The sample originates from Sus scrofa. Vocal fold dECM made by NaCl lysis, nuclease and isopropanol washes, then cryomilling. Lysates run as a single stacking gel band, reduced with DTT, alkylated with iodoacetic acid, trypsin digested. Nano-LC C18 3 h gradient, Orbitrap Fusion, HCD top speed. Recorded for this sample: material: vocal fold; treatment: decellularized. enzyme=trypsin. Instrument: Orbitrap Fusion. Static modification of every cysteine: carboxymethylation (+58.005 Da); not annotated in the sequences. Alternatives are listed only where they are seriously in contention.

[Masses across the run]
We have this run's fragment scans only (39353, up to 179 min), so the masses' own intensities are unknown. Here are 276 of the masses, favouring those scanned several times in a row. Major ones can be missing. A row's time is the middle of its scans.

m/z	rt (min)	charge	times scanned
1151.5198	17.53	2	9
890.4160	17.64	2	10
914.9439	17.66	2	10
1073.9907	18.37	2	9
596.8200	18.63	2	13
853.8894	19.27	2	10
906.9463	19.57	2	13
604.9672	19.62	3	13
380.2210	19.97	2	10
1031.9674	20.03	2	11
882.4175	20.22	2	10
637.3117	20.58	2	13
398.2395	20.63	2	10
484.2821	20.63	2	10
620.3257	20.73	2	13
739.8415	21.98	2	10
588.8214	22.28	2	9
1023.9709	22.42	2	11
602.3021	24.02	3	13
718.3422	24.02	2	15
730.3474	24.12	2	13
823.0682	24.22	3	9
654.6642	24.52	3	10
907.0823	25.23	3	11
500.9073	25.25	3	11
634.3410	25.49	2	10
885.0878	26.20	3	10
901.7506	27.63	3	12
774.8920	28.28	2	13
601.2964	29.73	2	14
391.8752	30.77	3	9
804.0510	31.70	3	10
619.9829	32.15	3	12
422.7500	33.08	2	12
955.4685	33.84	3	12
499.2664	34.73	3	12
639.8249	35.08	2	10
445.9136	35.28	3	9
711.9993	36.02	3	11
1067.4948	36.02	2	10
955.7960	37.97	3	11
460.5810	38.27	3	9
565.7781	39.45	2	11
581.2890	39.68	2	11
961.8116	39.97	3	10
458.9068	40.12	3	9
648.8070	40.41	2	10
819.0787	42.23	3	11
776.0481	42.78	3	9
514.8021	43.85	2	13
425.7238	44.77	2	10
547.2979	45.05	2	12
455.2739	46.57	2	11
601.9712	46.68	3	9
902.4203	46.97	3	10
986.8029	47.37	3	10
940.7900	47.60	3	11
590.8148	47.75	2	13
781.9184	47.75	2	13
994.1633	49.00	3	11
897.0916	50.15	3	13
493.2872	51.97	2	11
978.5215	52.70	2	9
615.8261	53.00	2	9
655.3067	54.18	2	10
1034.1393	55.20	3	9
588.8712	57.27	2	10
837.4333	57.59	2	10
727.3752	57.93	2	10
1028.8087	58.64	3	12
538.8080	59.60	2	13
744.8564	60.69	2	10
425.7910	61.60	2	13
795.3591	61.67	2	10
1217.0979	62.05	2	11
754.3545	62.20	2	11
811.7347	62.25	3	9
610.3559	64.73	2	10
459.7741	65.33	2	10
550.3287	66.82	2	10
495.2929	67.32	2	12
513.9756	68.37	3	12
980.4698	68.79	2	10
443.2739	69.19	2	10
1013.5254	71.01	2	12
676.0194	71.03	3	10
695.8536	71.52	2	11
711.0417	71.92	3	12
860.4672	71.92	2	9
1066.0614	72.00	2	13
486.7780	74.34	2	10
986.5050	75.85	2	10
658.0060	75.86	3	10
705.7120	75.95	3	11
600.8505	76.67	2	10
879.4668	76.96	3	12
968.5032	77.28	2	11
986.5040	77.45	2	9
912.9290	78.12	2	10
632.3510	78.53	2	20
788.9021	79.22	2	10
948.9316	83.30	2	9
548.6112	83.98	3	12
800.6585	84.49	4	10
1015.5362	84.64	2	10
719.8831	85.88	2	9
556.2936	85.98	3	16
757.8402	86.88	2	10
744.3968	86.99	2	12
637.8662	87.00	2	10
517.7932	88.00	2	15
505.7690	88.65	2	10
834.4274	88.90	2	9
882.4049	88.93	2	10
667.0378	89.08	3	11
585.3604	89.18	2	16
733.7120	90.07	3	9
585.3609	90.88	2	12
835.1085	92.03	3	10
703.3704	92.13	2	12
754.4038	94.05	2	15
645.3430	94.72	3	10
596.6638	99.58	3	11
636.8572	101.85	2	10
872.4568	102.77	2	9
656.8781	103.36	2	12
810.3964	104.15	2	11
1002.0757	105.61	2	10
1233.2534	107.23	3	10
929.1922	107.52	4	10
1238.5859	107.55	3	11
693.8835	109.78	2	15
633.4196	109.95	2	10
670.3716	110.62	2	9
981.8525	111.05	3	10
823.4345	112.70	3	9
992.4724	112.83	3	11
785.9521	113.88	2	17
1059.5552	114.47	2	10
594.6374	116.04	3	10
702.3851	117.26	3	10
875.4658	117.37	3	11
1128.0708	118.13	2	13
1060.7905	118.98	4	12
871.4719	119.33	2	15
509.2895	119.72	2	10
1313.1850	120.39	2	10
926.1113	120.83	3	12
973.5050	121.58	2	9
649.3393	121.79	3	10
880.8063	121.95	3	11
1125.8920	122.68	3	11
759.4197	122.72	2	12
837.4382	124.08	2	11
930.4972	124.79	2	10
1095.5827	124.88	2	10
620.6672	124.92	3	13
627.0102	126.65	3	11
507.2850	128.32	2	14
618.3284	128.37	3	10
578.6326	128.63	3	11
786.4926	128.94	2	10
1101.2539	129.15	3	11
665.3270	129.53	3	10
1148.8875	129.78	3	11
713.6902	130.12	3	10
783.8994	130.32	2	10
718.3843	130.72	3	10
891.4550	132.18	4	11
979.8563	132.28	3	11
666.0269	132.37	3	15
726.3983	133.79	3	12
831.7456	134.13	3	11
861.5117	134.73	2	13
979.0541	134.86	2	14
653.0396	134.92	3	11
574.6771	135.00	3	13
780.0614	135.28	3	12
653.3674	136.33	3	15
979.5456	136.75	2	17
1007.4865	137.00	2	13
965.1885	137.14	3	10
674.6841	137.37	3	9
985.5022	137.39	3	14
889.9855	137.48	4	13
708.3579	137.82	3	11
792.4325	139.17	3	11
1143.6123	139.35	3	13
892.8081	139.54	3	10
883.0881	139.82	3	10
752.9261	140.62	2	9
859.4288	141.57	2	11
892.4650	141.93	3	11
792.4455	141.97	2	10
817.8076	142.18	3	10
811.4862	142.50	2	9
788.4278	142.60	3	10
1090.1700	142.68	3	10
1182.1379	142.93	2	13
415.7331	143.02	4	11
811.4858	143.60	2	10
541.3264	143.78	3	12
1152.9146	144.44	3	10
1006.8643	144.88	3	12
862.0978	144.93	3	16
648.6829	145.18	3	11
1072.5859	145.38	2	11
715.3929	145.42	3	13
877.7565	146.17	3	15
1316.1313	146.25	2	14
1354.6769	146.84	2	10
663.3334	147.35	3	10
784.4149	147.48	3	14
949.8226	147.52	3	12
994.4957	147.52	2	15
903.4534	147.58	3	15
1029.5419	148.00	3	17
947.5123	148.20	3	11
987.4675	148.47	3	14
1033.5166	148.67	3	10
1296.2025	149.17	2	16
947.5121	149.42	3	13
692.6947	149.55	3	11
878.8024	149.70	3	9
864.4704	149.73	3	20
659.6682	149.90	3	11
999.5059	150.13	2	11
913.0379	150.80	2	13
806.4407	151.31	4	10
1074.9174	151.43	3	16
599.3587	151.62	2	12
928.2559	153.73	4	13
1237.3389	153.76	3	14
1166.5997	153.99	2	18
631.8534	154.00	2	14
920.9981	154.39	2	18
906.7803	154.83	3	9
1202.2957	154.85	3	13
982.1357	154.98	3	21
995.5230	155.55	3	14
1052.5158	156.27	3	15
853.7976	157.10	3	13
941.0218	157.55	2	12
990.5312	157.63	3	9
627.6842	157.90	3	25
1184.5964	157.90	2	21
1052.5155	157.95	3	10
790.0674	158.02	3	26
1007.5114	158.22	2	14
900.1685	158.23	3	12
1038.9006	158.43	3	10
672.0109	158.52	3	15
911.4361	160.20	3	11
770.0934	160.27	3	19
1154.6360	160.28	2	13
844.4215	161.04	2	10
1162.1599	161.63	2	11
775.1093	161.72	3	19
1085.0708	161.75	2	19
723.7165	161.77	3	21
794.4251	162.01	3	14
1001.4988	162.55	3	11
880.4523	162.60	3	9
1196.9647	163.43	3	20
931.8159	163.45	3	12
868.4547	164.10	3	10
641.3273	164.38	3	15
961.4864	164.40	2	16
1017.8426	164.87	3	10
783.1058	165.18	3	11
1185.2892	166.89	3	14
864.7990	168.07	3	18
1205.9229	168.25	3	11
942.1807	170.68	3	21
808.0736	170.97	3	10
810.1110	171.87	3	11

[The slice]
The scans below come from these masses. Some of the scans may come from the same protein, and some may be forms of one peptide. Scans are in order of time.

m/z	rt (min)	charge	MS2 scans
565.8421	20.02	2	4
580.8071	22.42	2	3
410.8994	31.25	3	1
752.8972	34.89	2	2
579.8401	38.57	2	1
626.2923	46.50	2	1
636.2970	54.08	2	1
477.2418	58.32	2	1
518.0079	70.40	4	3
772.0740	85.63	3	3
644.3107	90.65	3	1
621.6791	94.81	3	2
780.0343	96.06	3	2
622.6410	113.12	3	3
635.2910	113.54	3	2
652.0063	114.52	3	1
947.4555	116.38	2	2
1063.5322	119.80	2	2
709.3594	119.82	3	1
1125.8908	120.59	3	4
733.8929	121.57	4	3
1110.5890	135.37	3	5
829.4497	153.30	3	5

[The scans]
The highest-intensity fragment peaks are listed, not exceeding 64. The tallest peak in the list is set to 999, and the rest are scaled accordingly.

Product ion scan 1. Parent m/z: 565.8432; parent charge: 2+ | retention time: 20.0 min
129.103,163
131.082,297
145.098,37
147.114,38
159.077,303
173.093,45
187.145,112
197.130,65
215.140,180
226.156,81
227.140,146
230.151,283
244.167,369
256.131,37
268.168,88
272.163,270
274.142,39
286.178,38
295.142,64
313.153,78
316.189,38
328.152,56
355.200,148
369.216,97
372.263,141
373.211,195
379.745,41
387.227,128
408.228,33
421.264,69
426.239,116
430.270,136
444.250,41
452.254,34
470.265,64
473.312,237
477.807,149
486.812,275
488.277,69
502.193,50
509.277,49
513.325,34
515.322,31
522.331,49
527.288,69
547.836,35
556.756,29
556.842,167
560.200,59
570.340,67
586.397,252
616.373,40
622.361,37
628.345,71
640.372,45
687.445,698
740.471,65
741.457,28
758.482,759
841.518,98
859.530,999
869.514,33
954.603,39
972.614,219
Ranked matches:
1. SALTATITKPK (99%)
Source protein: IgM (A0A480QMR6)
Identified fragments:
m/z 859.530: y8
m/z 758.482: y7
m/z 687.445: y6
m/z 244.167: y2
m/z 159.077: b2
m/z 131.082: a2
m/z 230.151: internal-TK
m/z 486.812: y9 2+
m/z 272.163: b3
m/z 586.397: y5
m/z 473.312: y4
m/z 972.614: y9
m/z 373.211: b4
m/z 215.140: internal-LT
m/z 556.842: precursor-H2O 2+
m/z 129.103: y1-H2O
m/z 477.807: y9-H2O 2+
m/z 355.200: b4-H2O
m/z 227.140: y2-NH3
m/z 372.263: y3
m/z 430.270: y8 2+
m/z 387.227: internal-LTAT
m/z 426.239: b5-H2O
m/z 187.145: internal-LT-CO
m/z 841.518: y8-H2O
m/z 268.168: internal-ALT-H2O
m/z 226.156: y2-H2O
m/z 421.264: y8-H2O 2+
m/z 527.288: b6-H2O
m/z 197.130: internal-LT-H2O
m/z 740.471: y7-H2O
m/z 522.331: y10 2+
m/z 173.093: internal-TA
m/z 640.372: b7-H2O
m/z 444.250: b5
m/z 379.745: y7 2+
m/z 274.142: internal-TAT
m/z 954.603: y9-H2O
m/z 147.114: y1
m/z 286.178: internal-ALT
m/z 316.189: internal-TIT
m/z 145.098: internal-TA-CO
m/z 256.131: internal-TAT-H2O
m/z 513.325: y10-H2O 2+
m/z 869.514: b9-H2O
m/z 741.457: y7-NH3

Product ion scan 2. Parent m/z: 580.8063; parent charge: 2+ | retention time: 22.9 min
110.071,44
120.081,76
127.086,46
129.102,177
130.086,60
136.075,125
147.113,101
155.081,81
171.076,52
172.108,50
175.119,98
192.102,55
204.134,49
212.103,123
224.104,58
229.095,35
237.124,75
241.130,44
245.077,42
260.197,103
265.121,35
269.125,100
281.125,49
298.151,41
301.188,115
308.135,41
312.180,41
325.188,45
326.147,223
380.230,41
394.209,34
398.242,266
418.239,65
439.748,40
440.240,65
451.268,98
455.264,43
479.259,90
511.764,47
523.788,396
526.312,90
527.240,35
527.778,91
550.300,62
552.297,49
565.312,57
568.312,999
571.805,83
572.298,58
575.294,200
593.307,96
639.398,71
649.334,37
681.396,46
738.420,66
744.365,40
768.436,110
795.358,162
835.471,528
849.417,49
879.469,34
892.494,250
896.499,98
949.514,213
Ranked matches:
1. YTQELTLHR (99%)
Source protein: Integrin alpha-6 (A0A8D0U0F9)
Identified fragments:
m/z 136.075: immonium Y
m/z 768.436: y6
m/z 896.499: y7
m/z 175.119: y1
m/z 526.312: y4
m/z 571.805: precursor-H2O 2+
m/z 237.124: a2
m/z 639.398: y5
m/z 440.240: y7-NH3 2+
m/z 572.298: precursor-NH3 2+
m/z 110.071: immonium H
m/z 312.180: y2
m/z 439.748: y7-H2O 2+
m/z 265.121: b2
m/z 879.469: y7-NH3

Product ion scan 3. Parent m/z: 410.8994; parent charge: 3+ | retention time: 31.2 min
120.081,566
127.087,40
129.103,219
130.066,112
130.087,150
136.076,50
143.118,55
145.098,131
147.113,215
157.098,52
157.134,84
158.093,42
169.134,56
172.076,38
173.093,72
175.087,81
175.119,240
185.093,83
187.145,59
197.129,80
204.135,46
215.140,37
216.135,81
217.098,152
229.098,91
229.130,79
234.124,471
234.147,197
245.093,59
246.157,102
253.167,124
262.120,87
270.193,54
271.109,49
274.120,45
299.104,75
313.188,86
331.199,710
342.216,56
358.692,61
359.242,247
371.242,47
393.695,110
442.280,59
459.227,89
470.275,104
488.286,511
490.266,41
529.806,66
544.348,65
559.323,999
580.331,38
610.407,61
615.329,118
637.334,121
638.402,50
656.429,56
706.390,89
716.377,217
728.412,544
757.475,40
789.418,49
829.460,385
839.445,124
Ranked matches:
1. ATIRPVFDPSK (99%)
Source protein: Filamin C (FLNC, A0A8D0QL10)
Identified fragments:
m/z 331.199: y3
m/z 120.081: immonium F
m/z 129.103: y1-H2O
m/z 147.113: y1
m/z 234.147: y2
m/z 130.087: y1-NH3
m/z 145.098: a2
m/z 459.227: internal-PVFD
m/z 313.188: y3-H2O
m/z 216.135: y2-H2O
m/z 173.093: b2
m/z 529.806: y9 2+
m/z 610.407: a6
m/z 442.280: b4
m/z 157.098: y3-H2O 2+
m/z 638.402: b6
m/z 789.418: y7
m/z 371.242: internal-TIR
m/z 580.331: y10 2+

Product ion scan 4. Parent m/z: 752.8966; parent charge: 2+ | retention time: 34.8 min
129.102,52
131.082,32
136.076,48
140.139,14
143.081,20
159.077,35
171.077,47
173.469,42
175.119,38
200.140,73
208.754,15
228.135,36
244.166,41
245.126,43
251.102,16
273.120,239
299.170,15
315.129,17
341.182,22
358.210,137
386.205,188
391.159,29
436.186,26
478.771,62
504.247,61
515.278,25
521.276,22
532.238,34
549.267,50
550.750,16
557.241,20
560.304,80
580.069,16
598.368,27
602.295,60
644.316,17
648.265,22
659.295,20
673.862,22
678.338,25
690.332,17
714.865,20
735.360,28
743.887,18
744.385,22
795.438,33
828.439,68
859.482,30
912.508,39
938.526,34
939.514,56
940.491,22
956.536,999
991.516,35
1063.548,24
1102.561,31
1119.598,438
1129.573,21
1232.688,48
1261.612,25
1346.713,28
Ranked matches:
1. SANIYPNFRPTPK (99%)
Source protein: NADH dehydrogenase [ubiquinone] 1 beta subcomplex subunit 4 (NDUFB4, A0A8D1I4J9)
Identified fragments:
m/z 956.536: y8
m/z 1119.598: y9
m/z 273.120: b3
m/z 386.205: b4
m/z 358.210: a4
m/z 560.304: y9 2+
m/z 200.140: internal-NI-CO
m/z 478.771: y8 2+
m/z 939.514: y8-NH3
m/z 129.102: y1-H2O
m/z 549.267: b5
m/z 1232.688: y10
m/z 136.076: immonium Y
m/z 245.126: a3
m/z 244.166: y2
m/z 228.135: internal-NI
m/z 159.077: b2
m/z 532.238: b5-NH3
m/z 938.526: y8-H2O
m/z 131.082: a2
m/z 1102.561: y9-NH3
m/z 859.482: y7
m/z 1346.713: y11
m/z 598.368: y5
m/z 515.278: internal-PNFR
m/z 673.862: y11 2+
m/z 744.385: precursor-NH3 2+
m/z 521.276: a5
m/z 299.170: internal-ANI

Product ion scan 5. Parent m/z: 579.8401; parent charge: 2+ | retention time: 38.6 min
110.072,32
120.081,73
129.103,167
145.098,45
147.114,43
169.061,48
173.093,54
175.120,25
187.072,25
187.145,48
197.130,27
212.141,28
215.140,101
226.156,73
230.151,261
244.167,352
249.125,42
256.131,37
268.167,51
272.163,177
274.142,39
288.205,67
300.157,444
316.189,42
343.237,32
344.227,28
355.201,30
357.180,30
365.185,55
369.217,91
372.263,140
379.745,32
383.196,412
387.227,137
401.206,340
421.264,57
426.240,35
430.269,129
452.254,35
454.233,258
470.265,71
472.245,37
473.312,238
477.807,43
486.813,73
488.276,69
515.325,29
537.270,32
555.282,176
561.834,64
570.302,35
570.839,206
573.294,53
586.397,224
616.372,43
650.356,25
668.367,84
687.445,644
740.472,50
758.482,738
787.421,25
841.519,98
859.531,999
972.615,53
Against scan 1, this peptide measures about 27.99 Da heavier. Shared peaks include scan 1's y5, y6, y7, y7 2+, y8, y8 2+, y9 and y9 2+. Shifted by that mass: scan 1's b2 to 187.072, b3 to 300.157, b4 to 401.206, b5 to 472.245.
Ranked matches:
1. (+27.99)-SALTATITKPK (90%)
Source protein: IgM (A0A480QMR6)
Identified fragments:
m/z 859.531: y8
m/z 758.482: y7
m/z 687.445: y6
m/z 300.157: b3
m/z 383.196: b4-H2O
m/z 244.167: y2
m/z 401.206: b4
m/z 230.151: internal-TK
m/z 454.233: b5-H2O
m/z 473.312: y4
m/z 586.397: y5
m/z 570.839: precursor-H2O 2+
m/z 272.163: a3
m/z 555.282: b6-H2O
m/z 129.103: y1-H2O
m/z 372.263: y3
m/z 387.227: internal-LTAT
m/z 430.269: y8 2+
m/z 215.140: internal-LT
m/z 841.519: y8-H2O
m/z 668.367: b7-H2O
m/z 226.156: y2-H2O
m/z 486.813: y9 2+
m/z 421.264: y8-H2O 2+
m/z 173.093: internal-TA
m/z 972.615: y9
m/z 573.294: b6
m/z 740.472: y7-H2O
m/z 169.061: b2-H2O
m/z 187.145: internal-LT-CO
m/z 145.098: internal-TA-CO
m/z 147.114: y1
m/z 477.807: y9-H2O 2+
m/z 316.189: internal-TIT
m/z 274.142: internal-TAT
m/z 472.245: b5
m/z 256.131: internal-TAT-H2O
m/z 343.237: internal-ITK
m/z 379.745: y7 2+
m/z 212.141: internal-TK-H2O
m/z 344.227: y6 2+
m/z 197.130: internal-LT-H2O
m/z 187.072: b2
m/z 787.421: b8

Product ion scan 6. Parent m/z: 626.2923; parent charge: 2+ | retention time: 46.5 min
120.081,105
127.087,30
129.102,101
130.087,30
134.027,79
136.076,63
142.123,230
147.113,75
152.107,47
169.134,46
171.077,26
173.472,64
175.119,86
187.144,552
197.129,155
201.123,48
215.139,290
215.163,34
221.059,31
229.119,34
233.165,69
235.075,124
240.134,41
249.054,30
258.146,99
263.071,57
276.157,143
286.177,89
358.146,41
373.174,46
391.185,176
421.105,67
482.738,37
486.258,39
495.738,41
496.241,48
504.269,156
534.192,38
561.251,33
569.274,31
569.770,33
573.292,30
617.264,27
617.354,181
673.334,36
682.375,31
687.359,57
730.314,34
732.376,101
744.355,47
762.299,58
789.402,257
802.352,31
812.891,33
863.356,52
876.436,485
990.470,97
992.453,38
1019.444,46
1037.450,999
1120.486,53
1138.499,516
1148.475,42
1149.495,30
Ranked matches:
1. ITCSGDLLDEK (99%)
Source protein: Ig-like domain-containing protein (A0A8D0UM07)
Identified fragments:
m/z 1037.450: y9
m/z 187.144: a2
m/z 1138.499: y10
m/z 876.436: y8
m/z 215.139: b2
m/z 789.402: y7
m/z 617.354: y5
m/z 391.185: y3
m/z 504.269: y4
m/z 197.129: b2-H2O
m/z 276.157: y2
m/z 235.075: internal-TC-CO
m/z 129.102: y1-H2O
m/z 732.376: y6
m/z 258.146: y2-H2O
m/z 147.113: y1
m/z 421.105: internal-CSGD
m/z 263.071: internal-TC
m/z 1120.486: y10-H2O
m/z 201.123: internal-DL-CO
m/z 373.174: y3-H2O
m/z 1019.444: y9-H2O
m/z 358.146: b3-H2O
m/z 486.258: y4-H2O
m/z 730.314: b7-H2O
m/z 229.119: internal-DL
m/z 221.059: internal-CS-CO
m/z 249.054: internal-CS
m/z 130.087: y1-NH3

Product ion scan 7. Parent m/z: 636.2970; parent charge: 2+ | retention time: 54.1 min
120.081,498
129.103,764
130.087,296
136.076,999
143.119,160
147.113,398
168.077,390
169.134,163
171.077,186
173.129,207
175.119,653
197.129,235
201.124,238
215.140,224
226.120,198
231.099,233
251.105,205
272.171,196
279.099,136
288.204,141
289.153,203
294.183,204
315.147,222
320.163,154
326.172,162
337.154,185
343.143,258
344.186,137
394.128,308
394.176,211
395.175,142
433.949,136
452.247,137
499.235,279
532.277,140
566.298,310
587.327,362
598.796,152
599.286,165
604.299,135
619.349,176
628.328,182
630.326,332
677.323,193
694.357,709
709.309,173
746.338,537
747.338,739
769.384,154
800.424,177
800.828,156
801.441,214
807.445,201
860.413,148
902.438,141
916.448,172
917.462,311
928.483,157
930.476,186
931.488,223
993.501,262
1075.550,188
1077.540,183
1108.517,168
Ranked matches:
1. YDDALQLYDR (50%)
2. YDDAIQLYDR (50%)
Leucine and isoleucine cannot be told apart here.
Source protein: ER membrane protein complex subunit 2 (EMC2, A0A5G2QW85)
Identified fragments under the best match:
m/z 136.076: immonium Y
m/z 694.357: y5
m/z 175.119: y1
m/z 566.298: y4
m/z 394.128: b3
m/z 993.501: y8
m/z 251.105: a2
m/z 807.445: y6
m/z 677.323: y5-NH3
m/z 1108.517: y9
m/z 279.099: b2

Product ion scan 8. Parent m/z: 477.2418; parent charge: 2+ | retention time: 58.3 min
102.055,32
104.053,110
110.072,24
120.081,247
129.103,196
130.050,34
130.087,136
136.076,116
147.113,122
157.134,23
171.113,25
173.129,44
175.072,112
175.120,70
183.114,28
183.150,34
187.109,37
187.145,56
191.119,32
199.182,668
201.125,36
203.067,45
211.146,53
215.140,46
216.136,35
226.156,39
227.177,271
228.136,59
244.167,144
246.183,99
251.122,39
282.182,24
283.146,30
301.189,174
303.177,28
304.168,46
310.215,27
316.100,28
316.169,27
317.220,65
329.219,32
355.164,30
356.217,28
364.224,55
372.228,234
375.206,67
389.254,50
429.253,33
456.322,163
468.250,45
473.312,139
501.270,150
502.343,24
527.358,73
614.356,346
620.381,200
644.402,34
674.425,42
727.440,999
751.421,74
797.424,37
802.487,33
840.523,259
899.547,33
Ranked matches:
1. DSMFGVAVK (99%)
Source protein: Integrin alpha-6 (A0A8D0U0F9)
Identified fragments:
m/z 120.081: immonium F
m/z 620.381: y6
m/z 129.103: y1-H2O
m/z 473.312: y5
m/z 130.087: y1-NH3
m/z 147.113: y1
m/z 175.072: a2
m/z 104.053: immonium M
m/z 246.183: y2
m/z 751.421: y7
m/z 375.206: internal-FGVA
m/z 317.220: y3
m/z 228.136: internal-GVA
m/z 304.168: internal-FGV
m/z 203.067: b2
m/z 316.100: b3-H2O

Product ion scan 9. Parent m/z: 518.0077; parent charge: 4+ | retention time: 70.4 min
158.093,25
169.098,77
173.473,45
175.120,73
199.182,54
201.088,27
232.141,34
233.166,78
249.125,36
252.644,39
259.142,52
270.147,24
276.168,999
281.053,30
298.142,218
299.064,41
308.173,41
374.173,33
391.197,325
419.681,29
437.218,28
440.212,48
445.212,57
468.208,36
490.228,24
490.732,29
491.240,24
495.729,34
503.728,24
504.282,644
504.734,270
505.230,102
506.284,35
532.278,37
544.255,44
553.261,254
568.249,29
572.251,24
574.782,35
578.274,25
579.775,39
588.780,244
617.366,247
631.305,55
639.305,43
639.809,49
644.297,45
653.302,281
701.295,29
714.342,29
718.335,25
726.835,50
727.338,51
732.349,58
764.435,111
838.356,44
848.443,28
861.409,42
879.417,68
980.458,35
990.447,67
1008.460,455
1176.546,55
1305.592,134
Ranked matches:
1. GLHEGHTFEPAEFIIDTR (99%)
Source protein: Filamin-A isoform 2 (A0A286ZNR2)
Identified fragments:
m/z 276.168: y2
m/z 504.282: y4
m/z 1008.460: b9
m/z 391.197: y3
m/z 653.302: b12 2+
m/z 504.734: b9 2+
m/z 553.261: b10 2+
m/z 617.366: y5
m/z 588.780: b11 2+
m/z 298.142: internal-EPA
m/z 1305.592: b12
m/z 764.435: y6
m/z 169.098: internal-PA
m/z 175.120: y1
m/z 879.417: b8
m/z 990.447: b9-H2O
m/z 732.349: b7
m/z 445.212: internal-FEPA
m/z 631.305: b6
m/z 1176.546: b11
m/z 259.142: y2-NH3
m/z 727.338: b13 2+ isotope
m/z 726.835: b13 2+
m/z 440.212: b8 2+
m/z 644.297: b12-H2O 2+
m/z 544.255: b10-H2O 2+
m/z 861.409: b8-H2O
m/z 308.173: b3
m/z 579.775: b11-H2O 2+
m/z 252.644: y4 2+
m/z 249.125: internal-TF
m/z 495.729: b9-H2O 2+
m/z 374.173: y3-NH3
m/z 714.342: b7-H2O
m/z 437.218: b4
m/z 201.088: internal-AE
m/z 158.093: y1-NH3

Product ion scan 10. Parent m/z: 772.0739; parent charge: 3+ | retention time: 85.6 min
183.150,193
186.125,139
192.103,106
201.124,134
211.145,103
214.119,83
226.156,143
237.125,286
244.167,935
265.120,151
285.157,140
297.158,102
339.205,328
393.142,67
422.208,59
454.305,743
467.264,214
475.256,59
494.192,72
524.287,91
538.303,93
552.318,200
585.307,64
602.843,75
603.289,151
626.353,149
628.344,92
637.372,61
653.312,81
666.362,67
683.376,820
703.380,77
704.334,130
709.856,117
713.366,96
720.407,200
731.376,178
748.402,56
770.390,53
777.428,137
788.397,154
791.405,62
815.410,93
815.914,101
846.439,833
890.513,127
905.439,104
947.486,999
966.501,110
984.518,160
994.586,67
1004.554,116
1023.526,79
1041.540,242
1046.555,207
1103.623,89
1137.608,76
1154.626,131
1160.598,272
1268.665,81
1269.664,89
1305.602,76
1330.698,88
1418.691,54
Ranked matches:
1. YTPLQQGPVGINVTYGGDPIPK (99%)
Source protein: Filamin-A isoform 2 (A0A286ZNR2)
Identified fragments:
m/z 947.486: y9
m/z 244.167: y2
m/z 846.439: y8
m/z 683.376: y7
m/z 454.305: y4
m/z 339.205: internal-PLQ
m/z 237.125: a2
m/z 1160.598: y11
m/z 1041.540: b10
m/z 467.264: internal-PLQQ
m/z 1046.555: y10
m/z 183.150: internal-PL-CO
m/z 731.376: b6
m/z 984.518: b9
m/z 788.397: b7
m/z 265.120: b2
m/z 626.353: y6
m/z 226.156: y2-H2O
m/z 285.157: internal-GIN
m/z 186.125: internal-NV-CO
m/z 201.124: internal-VT
m/z 1154.626: b11
m/z 966.501: b9-H2O
m/z 211.145: internal-PL
m/z 713.366: b6-H2O
m/z 628.344: y12-H2O 2+
m/z 524.287: internal-PLQQG
m/z 1269.664: b12 isotope
m/z 1330.698: y13
m/z 214.119: internal-NV
m/z 1268.665: b12
m/z 1023.526: b10-H2O
m/z 703.380: a6
m/z 1137.608: b11-NH3
m/z 393.142: internal-YGGD
m/z 585.307: b5-H2O
m/z 475.256: b4
m/z 770.390: b7-H2O

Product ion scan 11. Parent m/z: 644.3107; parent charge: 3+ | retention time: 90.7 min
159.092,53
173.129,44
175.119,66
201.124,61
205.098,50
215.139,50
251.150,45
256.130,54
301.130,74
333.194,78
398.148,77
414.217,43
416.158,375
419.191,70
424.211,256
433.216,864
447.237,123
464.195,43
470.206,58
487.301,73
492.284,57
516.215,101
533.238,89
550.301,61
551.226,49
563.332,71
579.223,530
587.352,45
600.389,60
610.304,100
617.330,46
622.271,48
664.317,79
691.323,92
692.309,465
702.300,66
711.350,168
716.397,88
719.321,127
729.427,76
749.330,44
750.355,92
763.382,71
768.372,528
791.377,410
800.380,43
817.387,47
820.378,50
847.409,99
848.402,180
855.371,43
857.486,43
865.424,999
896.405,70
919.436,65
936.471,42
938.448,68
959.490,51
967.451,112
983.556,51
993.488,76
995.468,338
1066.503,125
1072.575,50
Ranked matches:
1. DYHYIVFGAPGTYNWK (99%)
Source protein: Integrin alpha-6 (A0A8D0U0F9)
Identified fragments:
m/z 865.424: y7
m/z 433.216: y7 2+
m/z 579.223: b4
m/z 768.372: y6
m/z 692.309: b5
m/z 791.377: b6
m/z 416.158: b3
m/z 995.468: b8
m/z 424.211: y7-H2O 2+
m/z 848.402: y7-NH3
m/z 711.350: y5
m/z 719.321: internal-PGTYNW
m/z 1066.503: b9
m/z 447.237: y3
m/z 610.304: y4
m/z 847.409: y7-H2O
m/z 750.355: y6-H2O
m/z 533.238: internal-PGTYN
m/z 664.317: a5
m/z 333.194: y2
m/z 398.148: b3-H2O
m/z 993.488: y9
m/z 301.130: internal-YH
m/z 763.382: a6
m/z 938.448: b7
m/z 919.436: y8-NH3
m/z 256.130: internal-PGT
m/z 159.092: immonium W
m/z 205.098: internal-FG
m/z 551.226: a4
m/z 464.195: internal-YHY
m/z 414.217: internal-HYI
m/z 936.471: y8
Probably co-isolated: HLLQAPLDDAQEILQAR/3 at m/z 644.35, with y1 175.119, b2 251.150, y4 487.301, b5 563.332, y5 600.389, y6 729.427, y7 857.486

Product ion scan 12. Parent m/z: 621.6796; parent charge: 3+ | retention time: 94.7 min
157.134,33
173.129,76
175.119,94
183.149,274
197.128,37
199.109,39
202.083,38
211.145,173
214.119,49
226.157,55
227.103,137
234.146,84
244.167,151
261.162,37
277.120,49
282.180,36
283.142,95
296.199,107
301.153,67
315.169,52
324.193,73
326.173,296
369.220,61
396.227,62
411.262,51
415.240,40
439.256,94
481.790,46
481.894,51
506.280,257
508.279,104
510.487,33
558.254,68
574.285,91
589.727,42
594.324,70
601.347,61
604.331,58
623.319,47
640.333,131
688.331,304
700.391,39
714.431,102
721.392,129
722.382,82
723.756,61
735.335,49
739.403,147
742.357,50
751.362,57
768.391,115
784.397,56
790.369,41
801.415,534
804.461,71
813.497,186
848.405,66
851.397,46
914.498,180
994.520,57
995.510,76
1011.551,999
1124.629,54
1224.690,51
Ranked matches:
1. VNSLPEVLPILNSNEPK (99%)
Source protein: Integrin alpha-6 (A0A8D0U0F9)
Identified fragments:
m/z 1011.551: y9
m/z 801.415: y7
m/z 688.331: y6
m/z 326.173: internal-PEV
m/z 183.149: internal-LP-CO
m/z 506.280: y9 2+
m/z 914.498: y8
m/z 211.145: internal-LP
m/z 244.167: y2
m/z 739.403: b7
m/z 227.103: internal-PE
m/z 640.333: b6
m/z 721.392: b7-H2O
m/z 283.142: b3-H2O
m/z 439.256: internal-LPEV
m/z 574.285: y5
m/z 722.382: b7-NH3
m/z 301.153: b3
m/z 396.227: b4-H2O
m/z 994.520: y9-NH3
m/z 226.157: y2-H2O
m/z 1124.629: y10
m/z 315.169: internal-NSL
m/z 214.119: b2
m/z 199.109: internal-PE-CO
m/z 202.083: internal-NS

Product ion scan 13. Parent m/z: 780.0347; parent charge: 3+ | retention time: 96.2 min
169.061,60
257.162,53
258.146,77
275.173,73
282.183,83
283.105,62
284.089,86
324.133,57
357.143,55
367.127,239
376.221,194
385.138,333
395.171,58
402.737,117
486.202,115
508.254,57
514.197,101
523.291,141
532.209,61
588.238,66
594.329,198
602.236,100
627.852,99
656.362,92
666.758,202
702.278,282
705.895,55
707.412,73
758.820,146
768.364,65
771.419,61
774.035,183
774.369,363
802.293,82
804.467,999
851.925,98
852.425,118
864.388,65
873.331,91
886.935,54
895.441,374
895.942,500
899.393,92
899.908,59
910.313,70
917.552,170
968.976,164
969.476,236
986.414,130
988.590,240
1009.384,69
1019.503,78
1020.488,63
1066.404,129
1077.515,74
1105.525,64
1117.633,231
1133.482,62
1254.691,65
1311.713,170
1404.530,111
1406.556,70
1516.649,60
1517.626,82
Ranked matches:
1. QGDTFSCMVGHEALPLAFTQK (99%)
Source protein: IgM (A0A480QMR6)
Identified fragments:
m/z 804.467: y7
m/z 895.942: y16 2+ isotope
m/z 895.441: y16 2+
m/z 774.369: precursor-NH3 3+
m/z 385.138: b4-NH3
m/z 702.278: b13-H2O 2+
m/z 988.590: y9
m/z 969.476: y17 2+ isotope
m/z 1117.633: y10
m/z 666.758: b12-H2O 2+
m/z 594.329: y5
m/z 376.221: y3
m/z 774.035: precursor-H2O 3+
m/z 1311.713: y12
m/z 917.552: y8
m/z 968.976: y17 2+
m/z 758.820: b14-H2O 2+
m/z 523.291: y4
m/z 1066.404: b10-H2O
m/z 852.425: y15 2+ isotope
m/z 402.737: y7 2+
m/z 1404.530: b13-NH3
m/z 602.236: b11-H2O 2+
m/z 627.852: y11 2+
m/z 851.925: y15 2+
m/z 656.362: y12 2+
m/z 284.089: b3-NH3
m/z 282.183: internal-ALP
m/z 1517.626: b14-NH3
m/z 1019.503: y18 2+
m/z 258.146: y2-NH3
m/z 707.412: y6
m/z 275.173: y2
m/z 910.313: b8-H2O
m/z 1009.384: b9-H2O
m/z 864.388: b16-NH3 2+
m/z 1254.691: y11
m/z 1105.525: y20 2+
m/z 283.105: b3-H2O
m/z 532.209: b5-NH3
m/z 771.419: y14 2+
m/z 169.061: b2-NH3
m/z 395.171: internal-GHEA
m/z 324.133: internal-GHE
m/z 705.895: y13 2+
m/z 886.935: y16-NH3 2+
m/z 257.162: y2-H2O

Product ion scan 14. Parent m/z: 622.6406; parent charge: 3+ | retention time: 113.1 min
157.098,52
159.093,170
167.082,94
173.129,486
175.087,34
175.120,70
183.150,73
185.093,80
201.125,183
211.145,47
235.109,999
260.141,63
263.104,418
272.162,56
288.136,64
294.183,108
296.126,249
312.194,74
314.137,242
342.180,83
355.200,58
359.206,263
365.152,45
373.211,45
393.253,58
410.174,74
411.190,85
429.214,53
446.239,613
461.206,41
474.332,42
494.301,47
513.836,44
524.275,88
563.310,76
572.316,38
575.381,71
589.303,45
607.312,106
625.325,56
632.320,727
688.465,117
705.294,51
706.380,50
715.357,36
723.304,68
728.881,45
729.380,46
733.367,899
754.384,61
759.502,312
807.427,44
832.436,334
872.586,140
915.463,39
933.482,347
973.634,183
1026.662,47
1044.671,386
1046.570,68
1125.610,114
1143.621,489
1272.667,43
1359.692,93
Ranked matches:
1. DFFPSEPLTVTWSPSR (99%)
Source protein: IgM (A0A480QMR6)
Identified fragments:
m/z 235.109: a2
m/z 733.367: y6
m/z 632.320: y5
m/z 446.239: y4
m/z 1143.621: y10
m/z 173.129: internal-TV-CO
m/z 263.104: b2
m/z 933.482: y8
m/z 832.436: y7
m/z 359.206: y3
m/z 296.126: internal-PSE-H2O
m/z 314.137: internal-PSE
m/z 201.125: internal-TV
m/z 159.093: immonium W
m/z 1125.610: y10-H2O
m/z 294.183: internal-PLT-H2O
m/z 167.082: internal-PS-H2O
m/z 1359.692: y12
m/z 524.275: internal-PSEPL
m/z 411.190: internal-PSEP
m/z 342.180: y3-NH3
m/z 185.093: internal-PS
m/z 563.310: y10-H2O 2+
m/z 312.194: internal-PLT
m/z 410.174: b3
m/z 183.150: internal-PL-CO
m/z 175.120: y1
m/z 1046.570: y9
m/z 723.304: b6
m/z 288.136: internal-TW
m/z 260.141: internal-TW-CO
m/z 625.325: internal-PSEPLT
m/z 429.214: y4-NH3
m/z 157.098: internal-PS-CO
m/z 705.294: b6-H2O
m/z 211.145: internal-PL
m/z 729.380: y13 2+ isotope
m/z 728.881: y13 2+
m/z 1272.667: y11
m/z 461.206: internal-FPSE
m/z 572.316: y10 2+
m/z 715.357: y6-H2O

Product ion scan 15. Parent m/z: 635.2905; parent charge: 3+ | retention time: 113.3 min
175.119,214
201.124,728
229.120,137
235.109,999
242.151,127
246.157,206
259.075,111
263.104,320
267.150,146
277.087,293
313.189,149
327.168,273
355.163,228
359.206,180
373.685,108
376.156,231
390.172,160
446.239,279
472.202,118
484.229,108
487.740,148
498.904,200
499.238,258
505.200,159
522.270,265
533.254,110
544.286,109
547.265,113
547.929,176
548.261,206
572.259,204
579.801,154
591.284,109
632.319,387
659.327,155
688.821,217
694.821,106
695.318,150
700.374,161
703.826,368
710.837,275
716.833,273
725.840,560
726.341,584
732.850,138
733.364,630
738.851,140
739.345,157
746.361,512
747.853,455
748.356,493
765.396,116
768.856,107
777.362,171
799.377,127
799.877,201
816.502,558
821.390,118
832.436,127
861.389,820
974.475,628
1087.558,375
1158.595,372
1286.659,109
Compared with scan 14, the neutral mass is about 37.95 Da heavier. Shared peaks include scan 14's b2, y1, y3, y4, y5, y6 and y7. Moved by the same mass, divided by the ion's charge: that scan's y13 2+ to 747.853.
Ranked matches:
1. DFFPSEPLTVTWSPSR with a calcium ion in place of two protons (+37.947 Da); the site is not settled (90%)
Source protein: IgM (A0A480QMR6)
Identified fragments:
m/z 235.109: a2
m/z 733.364: y6
m/z 748.356: y13 2+ isotope
m/z 747.853: y13 2+
m/z 632.319: y5
m/z 263.104: b2
m/z 446.239: y4
m/z 499.238: y13 3+ isotope
m/z 175.119: y1
m/z 548.261: y14 3+ isotope
m/z 498.904: y13 3+
m/z 359.206: y3
m/z 547.929: y14 3+
m/z 739.345: y13-NH3 2+
m/z 738.851: y13-H2O 2+
m/z 832.436: y7
m/z 821.390: y14 2+

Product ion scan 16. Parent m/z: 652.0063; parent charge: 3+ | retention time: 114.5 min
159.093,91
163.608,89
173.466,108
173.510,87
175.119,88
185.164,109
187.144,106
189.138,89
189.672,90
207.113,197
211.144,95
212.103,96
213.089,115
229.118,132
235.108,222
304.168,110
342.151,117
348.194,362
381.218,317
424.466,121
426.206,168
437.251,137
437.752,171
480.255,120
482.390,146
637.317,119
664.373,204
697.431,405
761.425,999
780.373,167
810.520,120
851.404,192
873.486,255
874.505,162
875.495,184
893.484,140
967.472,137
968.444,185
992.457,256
Ranked matches:
1. YAICSALAASALPALVM(+15.99)SK (90%)
Source protein: Large ribosomal subunit protein uL4 (RPL4, A0A8D0MVI8)
Identified fragments:
m/z 761.425: y7
m/z 697.431: y7-CH4SO
m/z 348.194: b3
m/z 381.218: y7 2+
m/z 235.108: b2
m/z 664.373: y6
m/z 207.113: a2
m/z 851.404: b8
m/z 437.752: y8 2+
m/z 780.373: b7
m/z 874.505: y8
m/z 480.255: y4
m/z 211.144: internal-LP

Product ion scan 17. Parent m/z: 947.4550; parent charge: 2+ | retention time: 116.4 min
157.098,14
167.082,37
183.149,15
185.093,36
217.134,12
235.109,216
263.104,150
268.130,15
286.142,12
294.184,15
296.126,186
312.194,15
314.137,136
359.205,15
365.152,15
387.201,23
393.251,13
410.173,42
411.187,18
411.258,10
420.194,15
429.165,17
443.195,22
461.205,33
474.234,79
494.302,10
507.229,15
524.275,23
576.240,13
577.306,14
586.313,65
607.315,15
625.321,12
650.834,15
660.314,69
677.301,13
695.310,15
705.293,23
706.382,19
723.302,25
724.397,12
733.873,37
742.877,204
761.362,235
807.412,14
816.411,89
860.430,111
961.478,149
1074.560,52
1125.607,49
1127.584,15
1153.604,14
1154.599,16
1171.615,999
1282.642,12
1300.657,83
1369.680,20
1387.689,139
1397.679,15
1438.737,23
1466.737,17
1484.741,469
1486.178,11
Ranked matches:
1. DFFPSEPLTVTWS(+27.99)PSR (45%)
2. DFFPSEPLTVTWSPS(+27.99)R (40%)
The site of the modification is ambiguous.
Source protein: IgM (A0A480QMR6)
Identified fragments under the best match:
m/z 1171.615: y10
m/z 1484.741: y13
m/z 761.362: y6
m/z 235.109: a2
m/z 742.877: y13 2+
m/z 296.126: internal-PSE-H2O
m/z 263.104: b2
m/z 961.478: y8
m/z 1387.689: y12
m/z 314.137: internal-PSE
m/z 860.430: y7
m/z 816.411: y14 2+
m/z 1300.657: y11
m/z 474.234: y4
m/z 660.314: y5
m/z 586.313: y10 2+
m/z 1074.560: y9
m/z 410.173: b3
m/z 733.873: y13-H2O 2+
m/z 167.082: internal-PS-H2O
m/z 185.093: internal-PS
m/z 461.205: internal-FPSE
m/z 723.302: b6
m/z 705.293: b6-H2O
m/z 524.275: internal-PSEPL
m/z 387.201: internal-VTW
m/z 1369.680: y12-H2O
m/z 411.187: internal-PSEP
m/z 1466.737: y13-H2O
m/z 1154.599: y10-NH3
m/z 359.205: y3
m/z 695.310: a6
m/z 507.229: b4
m/z 650.834: y11 2+
m/z 312.194: internal-PLT
m/z 294.184: internal-PLT-H2O
m/z 577.306: y10-H2O 2+
m/z 807.412: y14-H2O 2+
m/z 1153.604: y10-H2O
m/z 157.098: internal-PS-CO
m/z 625.321: internal-PSEPLT
m/z 1282.642: y11-H2O

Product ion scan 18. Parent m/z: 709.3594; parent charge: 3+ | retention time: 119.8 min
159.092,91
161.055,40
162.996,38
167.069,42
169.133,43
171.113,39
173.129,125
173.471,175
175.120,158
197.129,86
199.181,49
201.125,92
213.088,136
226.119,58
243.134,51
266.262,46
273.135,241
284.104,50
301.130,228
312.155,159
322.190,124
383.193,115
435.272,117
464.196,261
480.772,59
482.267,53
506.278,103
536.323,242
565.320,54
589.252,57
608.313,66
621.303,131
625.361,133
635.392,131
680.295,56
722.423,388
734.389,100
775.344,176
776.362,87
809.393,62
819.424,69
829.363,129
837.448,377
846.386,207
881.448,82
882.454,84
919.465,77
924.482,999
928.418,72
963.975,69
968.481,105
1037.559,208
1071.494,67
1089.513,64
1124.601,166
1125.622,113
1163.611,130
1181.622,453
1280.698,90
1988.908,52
Ranked matches:
1. NWYPDVAVGSLSDSVTIFR (99%)
Source protein: Integrin alpha-6 (A0A8D0U0F9)
Identified fragments:
m/z 924.482: y8
m/z 1181.622: y11
m/z 722.423: y6
m/z 837.448: y7
m/z 464.196: b3
m/z 536.323: y4
m/z 273.135: a2
m/z 301.130: b2
m/z 1037.559: y9
m/z 846.386: b7
m/z 775.344: b6
m/z 1124.601: y10
m/z 312.155: internal-PDV
m/z 175.120: y1
m/z 213.088: internal-PD
m/z 635.392: y5
m/z 1163.611: y11-H2O
m/z 829.363: b7-NH3
m/z 173.129: internal-SL-CO
m/z 322.190: y2
m/z 435.272: y3
m/z 383.193: internal-PDVA
m/z 201.125: internal-SL
m/z 159.092: immonium W
m/z 1280.698: y12
m/z 928.418: b8-NH3
m/z 1071.494: b10-H2O
m/z 1089.513: b10
m/z 284.104: b2-NH3
m/z 171.113: internal-VA

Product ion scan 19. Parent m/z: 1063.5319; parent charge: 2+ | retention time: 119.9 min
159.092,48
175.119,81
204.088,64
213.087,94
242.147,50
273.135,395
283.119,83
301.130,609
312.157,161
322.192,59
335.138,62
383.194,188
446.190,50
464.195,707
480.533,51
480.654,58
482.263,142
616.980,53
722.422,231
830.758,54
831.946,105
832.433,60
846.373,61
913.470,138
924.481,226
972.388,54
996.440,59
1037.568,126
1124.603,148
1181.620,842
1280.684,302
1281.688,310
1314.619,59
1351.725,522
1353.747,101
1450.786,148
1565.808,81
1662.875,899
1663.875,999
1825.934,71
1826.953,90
Same neutral mass as scan 18, at another charge and at about the same time. The peaks in common include that scan's y1, y2, y6, y8, y9, y10, y11 and y12.
Ranked matches:
1. NWYPDVAVGSLSDSVTIFR (99%)
Source protein: Integrin alpha-6 (A0A8D0U0F9)
Identified fragments:
m/z 1663.875: y16 isotope
m/z 1662.875: y16
m/z 1181.620: y11
m/z 464.195: b3
m/z 301.130: b2
m/z 1351.725: y13
m/z 273.135: a2
m/z 1281.688: y12 isotope
m/z 1280.684: y12
m/z 722.422: y6
m/z 924.481: y8
m/z 383.194: internal-PDVA
m/z 312.157: internal-PDV
m/z 1124.603: y10
m/z 1450.786: y14
m/z 482.263: internal-PDVAV
m/z 913.470: y17 2+
m/z 1037.568: y9
m/z 831.946: y16 2+
m/z 213.087: internal-PD
m/z 283.119: b2-H2O
m/z 175.119: y1
m/z 1565.808: y15
m/z 1825.934: y17
m/z 846.373: b7
m/z 322.192: y2
m/z 446.190: b3-H2O
m/z 159.092: immonium W

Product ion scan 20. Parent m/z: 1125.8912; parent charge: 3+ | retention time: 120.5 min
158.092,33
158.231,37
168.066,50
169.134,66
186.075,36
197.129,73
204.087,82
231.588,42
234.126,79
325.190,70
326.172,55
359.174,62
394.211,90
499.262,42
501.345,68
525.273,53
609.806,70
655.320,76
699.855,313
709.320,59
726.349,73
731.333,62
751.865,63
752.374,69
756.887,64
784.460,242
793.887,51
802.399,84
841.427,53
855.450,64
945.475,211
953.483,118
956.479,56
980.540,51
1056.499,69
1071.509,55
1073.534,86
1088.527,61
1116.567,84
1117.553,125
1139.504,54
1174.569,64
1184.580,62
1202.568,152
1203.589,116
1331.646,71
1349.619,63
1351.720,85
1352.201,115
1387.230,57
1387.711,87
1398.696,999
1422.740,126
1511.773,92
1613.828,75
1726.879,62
Ranked matches:
1. NFPPAQAGGLYTMSSQLTLPVEQCPADQILK (90%)
Source protein: IgM (A0A480QMR6)
Identified fragments:
m/z 1398.696: y12
m/z 699.855: y12 2+
m/z 784.460: y7
m/z 945.475: y8
m/z 1202.568: y10
m/z 953.483: b10
m/z 1203.589: y21-NH3 2+
m/z 1511.773: y13
m/z 394.211: internal-PPAQ
m/z 1073.534: y9
m/z 1116.567: b11
m/z 234.126: a2
m/z 655.320: b6
m/z 197.129: internal-PV
m/z 726.349: b7
m/z 1056.499: y9-NH3
m/z 501.345: y4
m/z 169.134: internal-PV-CO
m/z 359.174: b3
m/z 1184.580: y10-H2O
m/z 709.320: b7-NH3
m/z 326.172: internal-PVE

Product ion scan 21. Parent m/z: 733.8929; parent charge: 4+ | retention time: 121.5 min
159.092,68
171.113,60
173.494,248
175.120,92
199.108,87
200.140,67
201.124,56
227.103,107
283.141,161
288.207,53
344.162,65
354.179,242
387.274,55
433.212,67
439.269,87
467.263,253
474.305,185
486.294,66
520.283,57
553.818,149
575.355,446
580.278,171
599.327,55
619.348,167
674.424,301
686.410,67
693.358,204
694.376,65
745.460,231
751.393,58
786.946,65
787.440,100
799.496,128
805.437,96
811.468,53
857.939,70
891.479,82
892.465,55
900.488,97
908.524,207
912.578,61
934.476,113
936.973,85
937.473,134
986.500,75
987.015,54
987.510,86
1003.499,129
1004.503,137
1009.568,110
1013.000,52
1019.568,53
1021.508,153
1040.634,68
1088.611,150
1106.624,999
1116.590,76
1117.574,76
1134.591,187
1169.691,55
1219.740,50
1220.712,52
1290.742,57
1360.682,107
Ranked matches:
1. DKYLVWESLPEPGQAIPTYAVTSVLR (99%)
Source protein: IgM (A0A480QMR6)
Identified fragments:
m/z 1106.624: y10
m/z 575.355: y5
m/z 674.424: y6
m/z 467.263: internal-PGQAI
m/z 354.179: internal-PGQA
m/z 745.460: y7
m/z 908.524: y8
m/z 1134.591: b9
m/z 474.305: y4
m/z 580.278: internal-PEPGQA
m/z 619.348: b5
m/z 283.141: internal-PGQ
m/z 1021.508: b8
m/z 1088.611: y10-H2O
m/z 553.818: y10 2+
m/z 1004.503: b18-NH3 2+
m/z 1003.499: b8-H2O
m/z 934.476: b7
m/z 1009.568: y9
m/z 1360.682: b11
m/z 227.103: b2-NH3
m/z 787.440: y15 2+ isotope
m/z 805.437: b6
m/z 175.120: y1
m/z 199.108: internal-PT
m/z 891.479: y17-NH3 2+
m/z 1117.574: b9-NH3
m/z 1116.590: b9-H2O
m/z 159.092: immonium W
m/z 433.212: internal-PTYA
m/z 786.946: y15 2+
m/z 171.113: internal-AV
m/z 1290.742: y12
m/z 520.283: b4
m/z 201.124: internal-SL
m/z 387.274: y3
m/z 288.207: y2

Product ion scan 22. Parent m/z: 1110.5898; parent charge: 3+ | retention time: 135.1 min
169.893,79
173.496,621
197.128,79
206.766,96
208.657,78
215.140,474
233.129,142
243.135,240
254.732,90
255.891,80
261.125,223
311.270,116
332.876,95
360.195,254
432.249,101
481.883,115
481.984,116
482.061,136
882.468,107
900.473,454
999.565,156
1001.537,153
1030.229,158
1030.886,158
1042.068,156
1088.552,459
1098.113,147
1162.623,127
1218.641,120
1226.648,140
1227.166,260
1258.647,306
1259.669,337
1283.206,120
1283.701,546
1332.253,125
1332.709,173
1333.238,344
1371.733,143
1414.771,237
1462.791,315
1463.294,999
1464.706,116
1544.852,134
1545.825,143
Ranked matches:
1. EIYPYVIQELRPTLNELGISTPEELGLDK (90%)
Source protein: Cytochrome c oxidase subunit 5A, mitochondrial (COX5A, A0A4X1TPC0)
Identified fragments:
m/z 1463.294: y26 2+ isotope
m/z 215.140: a2
m/z 1088.552: y10
m/z 900.473: y8
m/z 1462.791: y26 2+
m/z 1258.647: y12
m/z 360.195: internal-PYV
m/z 243.135: b2
m/z 1332.709: y24 2+
m/z 1098.113: y20 2+
m/z 1371.733: y13
m/z 1226.648: y22 2+
m/z 1162.623: y21 2+
m/z 1283.206: y23 2+
m/z 882.468: y8-H2O
m/z 432.249: y4

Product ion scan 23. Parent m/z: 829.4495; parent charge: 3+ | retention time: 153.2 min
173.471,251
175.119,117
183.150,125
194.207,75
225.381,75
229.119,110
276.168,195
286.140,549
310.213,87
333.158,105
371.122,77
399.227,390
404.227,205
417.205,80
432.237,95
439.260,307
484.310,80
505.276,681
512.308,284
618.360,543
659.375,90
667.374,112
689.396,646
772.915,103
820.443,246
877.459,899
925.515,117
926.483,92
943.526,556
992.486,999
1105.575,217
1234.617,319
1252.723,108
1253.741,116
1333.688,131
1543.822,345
Ranked matches:
1. DGLLLFGQVPLVEIDGMALTQTR (99%)
Source protein: Glutathione S-transferase (LOC100510917, A0A8D1KF14)
Identified fragments:
m/z 992.486: y9
m/z 877.459: y8
m/z 505.276: y4
m/z 689.396: y6
m/z 943.526: b9
m/z 286.140: b3
m/z 618.360: y5
m/z 399.227: b4
m/z 1543.822: y14
m/z 1234.617: y11
m/z 439.260: internal-PLVE
m/z 512.308: b5
m/z 820.443: y7
m/z 1105.575: y10
m/z 404.227: y3
m/z 276.168: y2
m/z 1333.688: y12
m/z 175.119: y1
m/z 925.515: b9-H2O
m/z 229.119: internal-VE
m/z 1252.723: b12
m/z 333.158: internal-FGQ
m/z 659.375: b6
m/z 310.213: internal-VPL

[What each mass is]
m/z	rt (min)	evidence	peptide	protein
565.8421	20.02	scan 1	SALTATITKPK	IgM (A0A480QMR6)
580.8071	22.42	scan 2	YTQELTLHR	Integrin alpha-6 (A0A8D0U0F9)
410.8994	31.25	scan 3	ATIRPVFDPSK	FLNC
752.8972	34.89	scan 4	SANIYPNFRPTPK	NDUFB4
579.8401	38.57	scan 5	(+27.99)-SALTATITKPK	IgM (A0A480QMR6)
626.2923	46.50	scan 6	ITCSGDLLDEK	Ig-like domain-containing protein (A0A8D0UM07)
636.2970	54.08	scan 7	YDDALQLYDR (I or L uncertain)	EMC2
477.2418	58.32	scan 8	DSMFGVAVK	Integrin alpha-6 (A0A8D0U0F9)
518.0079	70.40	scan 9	GLHEGHTFEPAEFIIDTR	Filamin-A isoform 2 (A0A286ZNR2)
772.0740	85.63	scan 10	YTPLQQGPVGINVTYGGDPIPK	Filamin-A isoform 2 (A0A286ZNR2)
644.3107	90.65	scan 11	DYHYIVFGAPGTYNWK	Integrin alpha-6 (A0A8D0U0F9)
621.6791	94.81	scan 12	VNSLPEVLPILNSNEPK	Integrin alpha-6 (A0A8D0U0F9)
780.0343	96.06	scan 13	QGDTFSCMVGHEALPLAFTQK	IgM (A0A480QMR6)
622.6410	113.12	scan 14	DFFPSEPLTVTWSPSR	IgM (A0A480QMR6)
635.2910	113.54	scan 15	DFFPSEPLTVTWSPSR and a calcium ion in place of two protons (+37.947 Da), position not fixed by the fragments	IgM (A0A480QMR6)
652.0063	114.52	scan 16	YAICSALAASALPALVM(+15.99)SK	RPL4
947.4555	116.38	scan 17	DFFPSEPLTVTWS(+27.99)PSR (site uncertain)	IgM (A0A480QMR6)
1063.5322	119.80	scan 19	NWYPDVAVGSLSDSVTIFR	Integrin alpha-6 (A0A8D0U0F9)
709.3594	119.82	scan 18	NWYPDVAVGSLSDSVTIFR	Integrin alpha-6 (A0A8D0U0F9)
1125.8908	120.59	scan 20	NFPPAQAGGLYTMSSQLTLPVEQCPADQILK	IgM (A0A480QMR6)
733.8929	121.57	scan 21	DKYLVWESLPEPGQAIPTYAVTSVLR	IgM (A0A480QMR6)
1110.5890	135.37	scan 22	EIYPYVIQELRPTLNELGISTPEELGLDK	COX5A
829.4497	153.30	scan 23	DGLLLFGQVPLVEIDGMALTQTR	Glutathione S-transferase (A0A8D1KF14)

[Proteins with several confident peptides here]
- Scans 1, 5, 13, 14, 15, 17, 20 and 21: 5 peptides of IgM (A0A480QMR6). These scans cover residues 69-84, 91-121, 240-250, 302-327 and 335-355 of its 381 residues.
- Scans 2, 8, 11, 12, 18 and 19: 5 peptides of Integrin alpha-6 (A0A8D0U0F9). These scans cover residues 199-214, 413-421, 484-502, 587-595 and 636-652 of its 1130 residues.
- Scans 9 and 10: 2 peptides of Filamin-A isoform 2 (A0A286ZNR2). These scans cover residues 937-958 and 2056-2073 of its 2647 residues.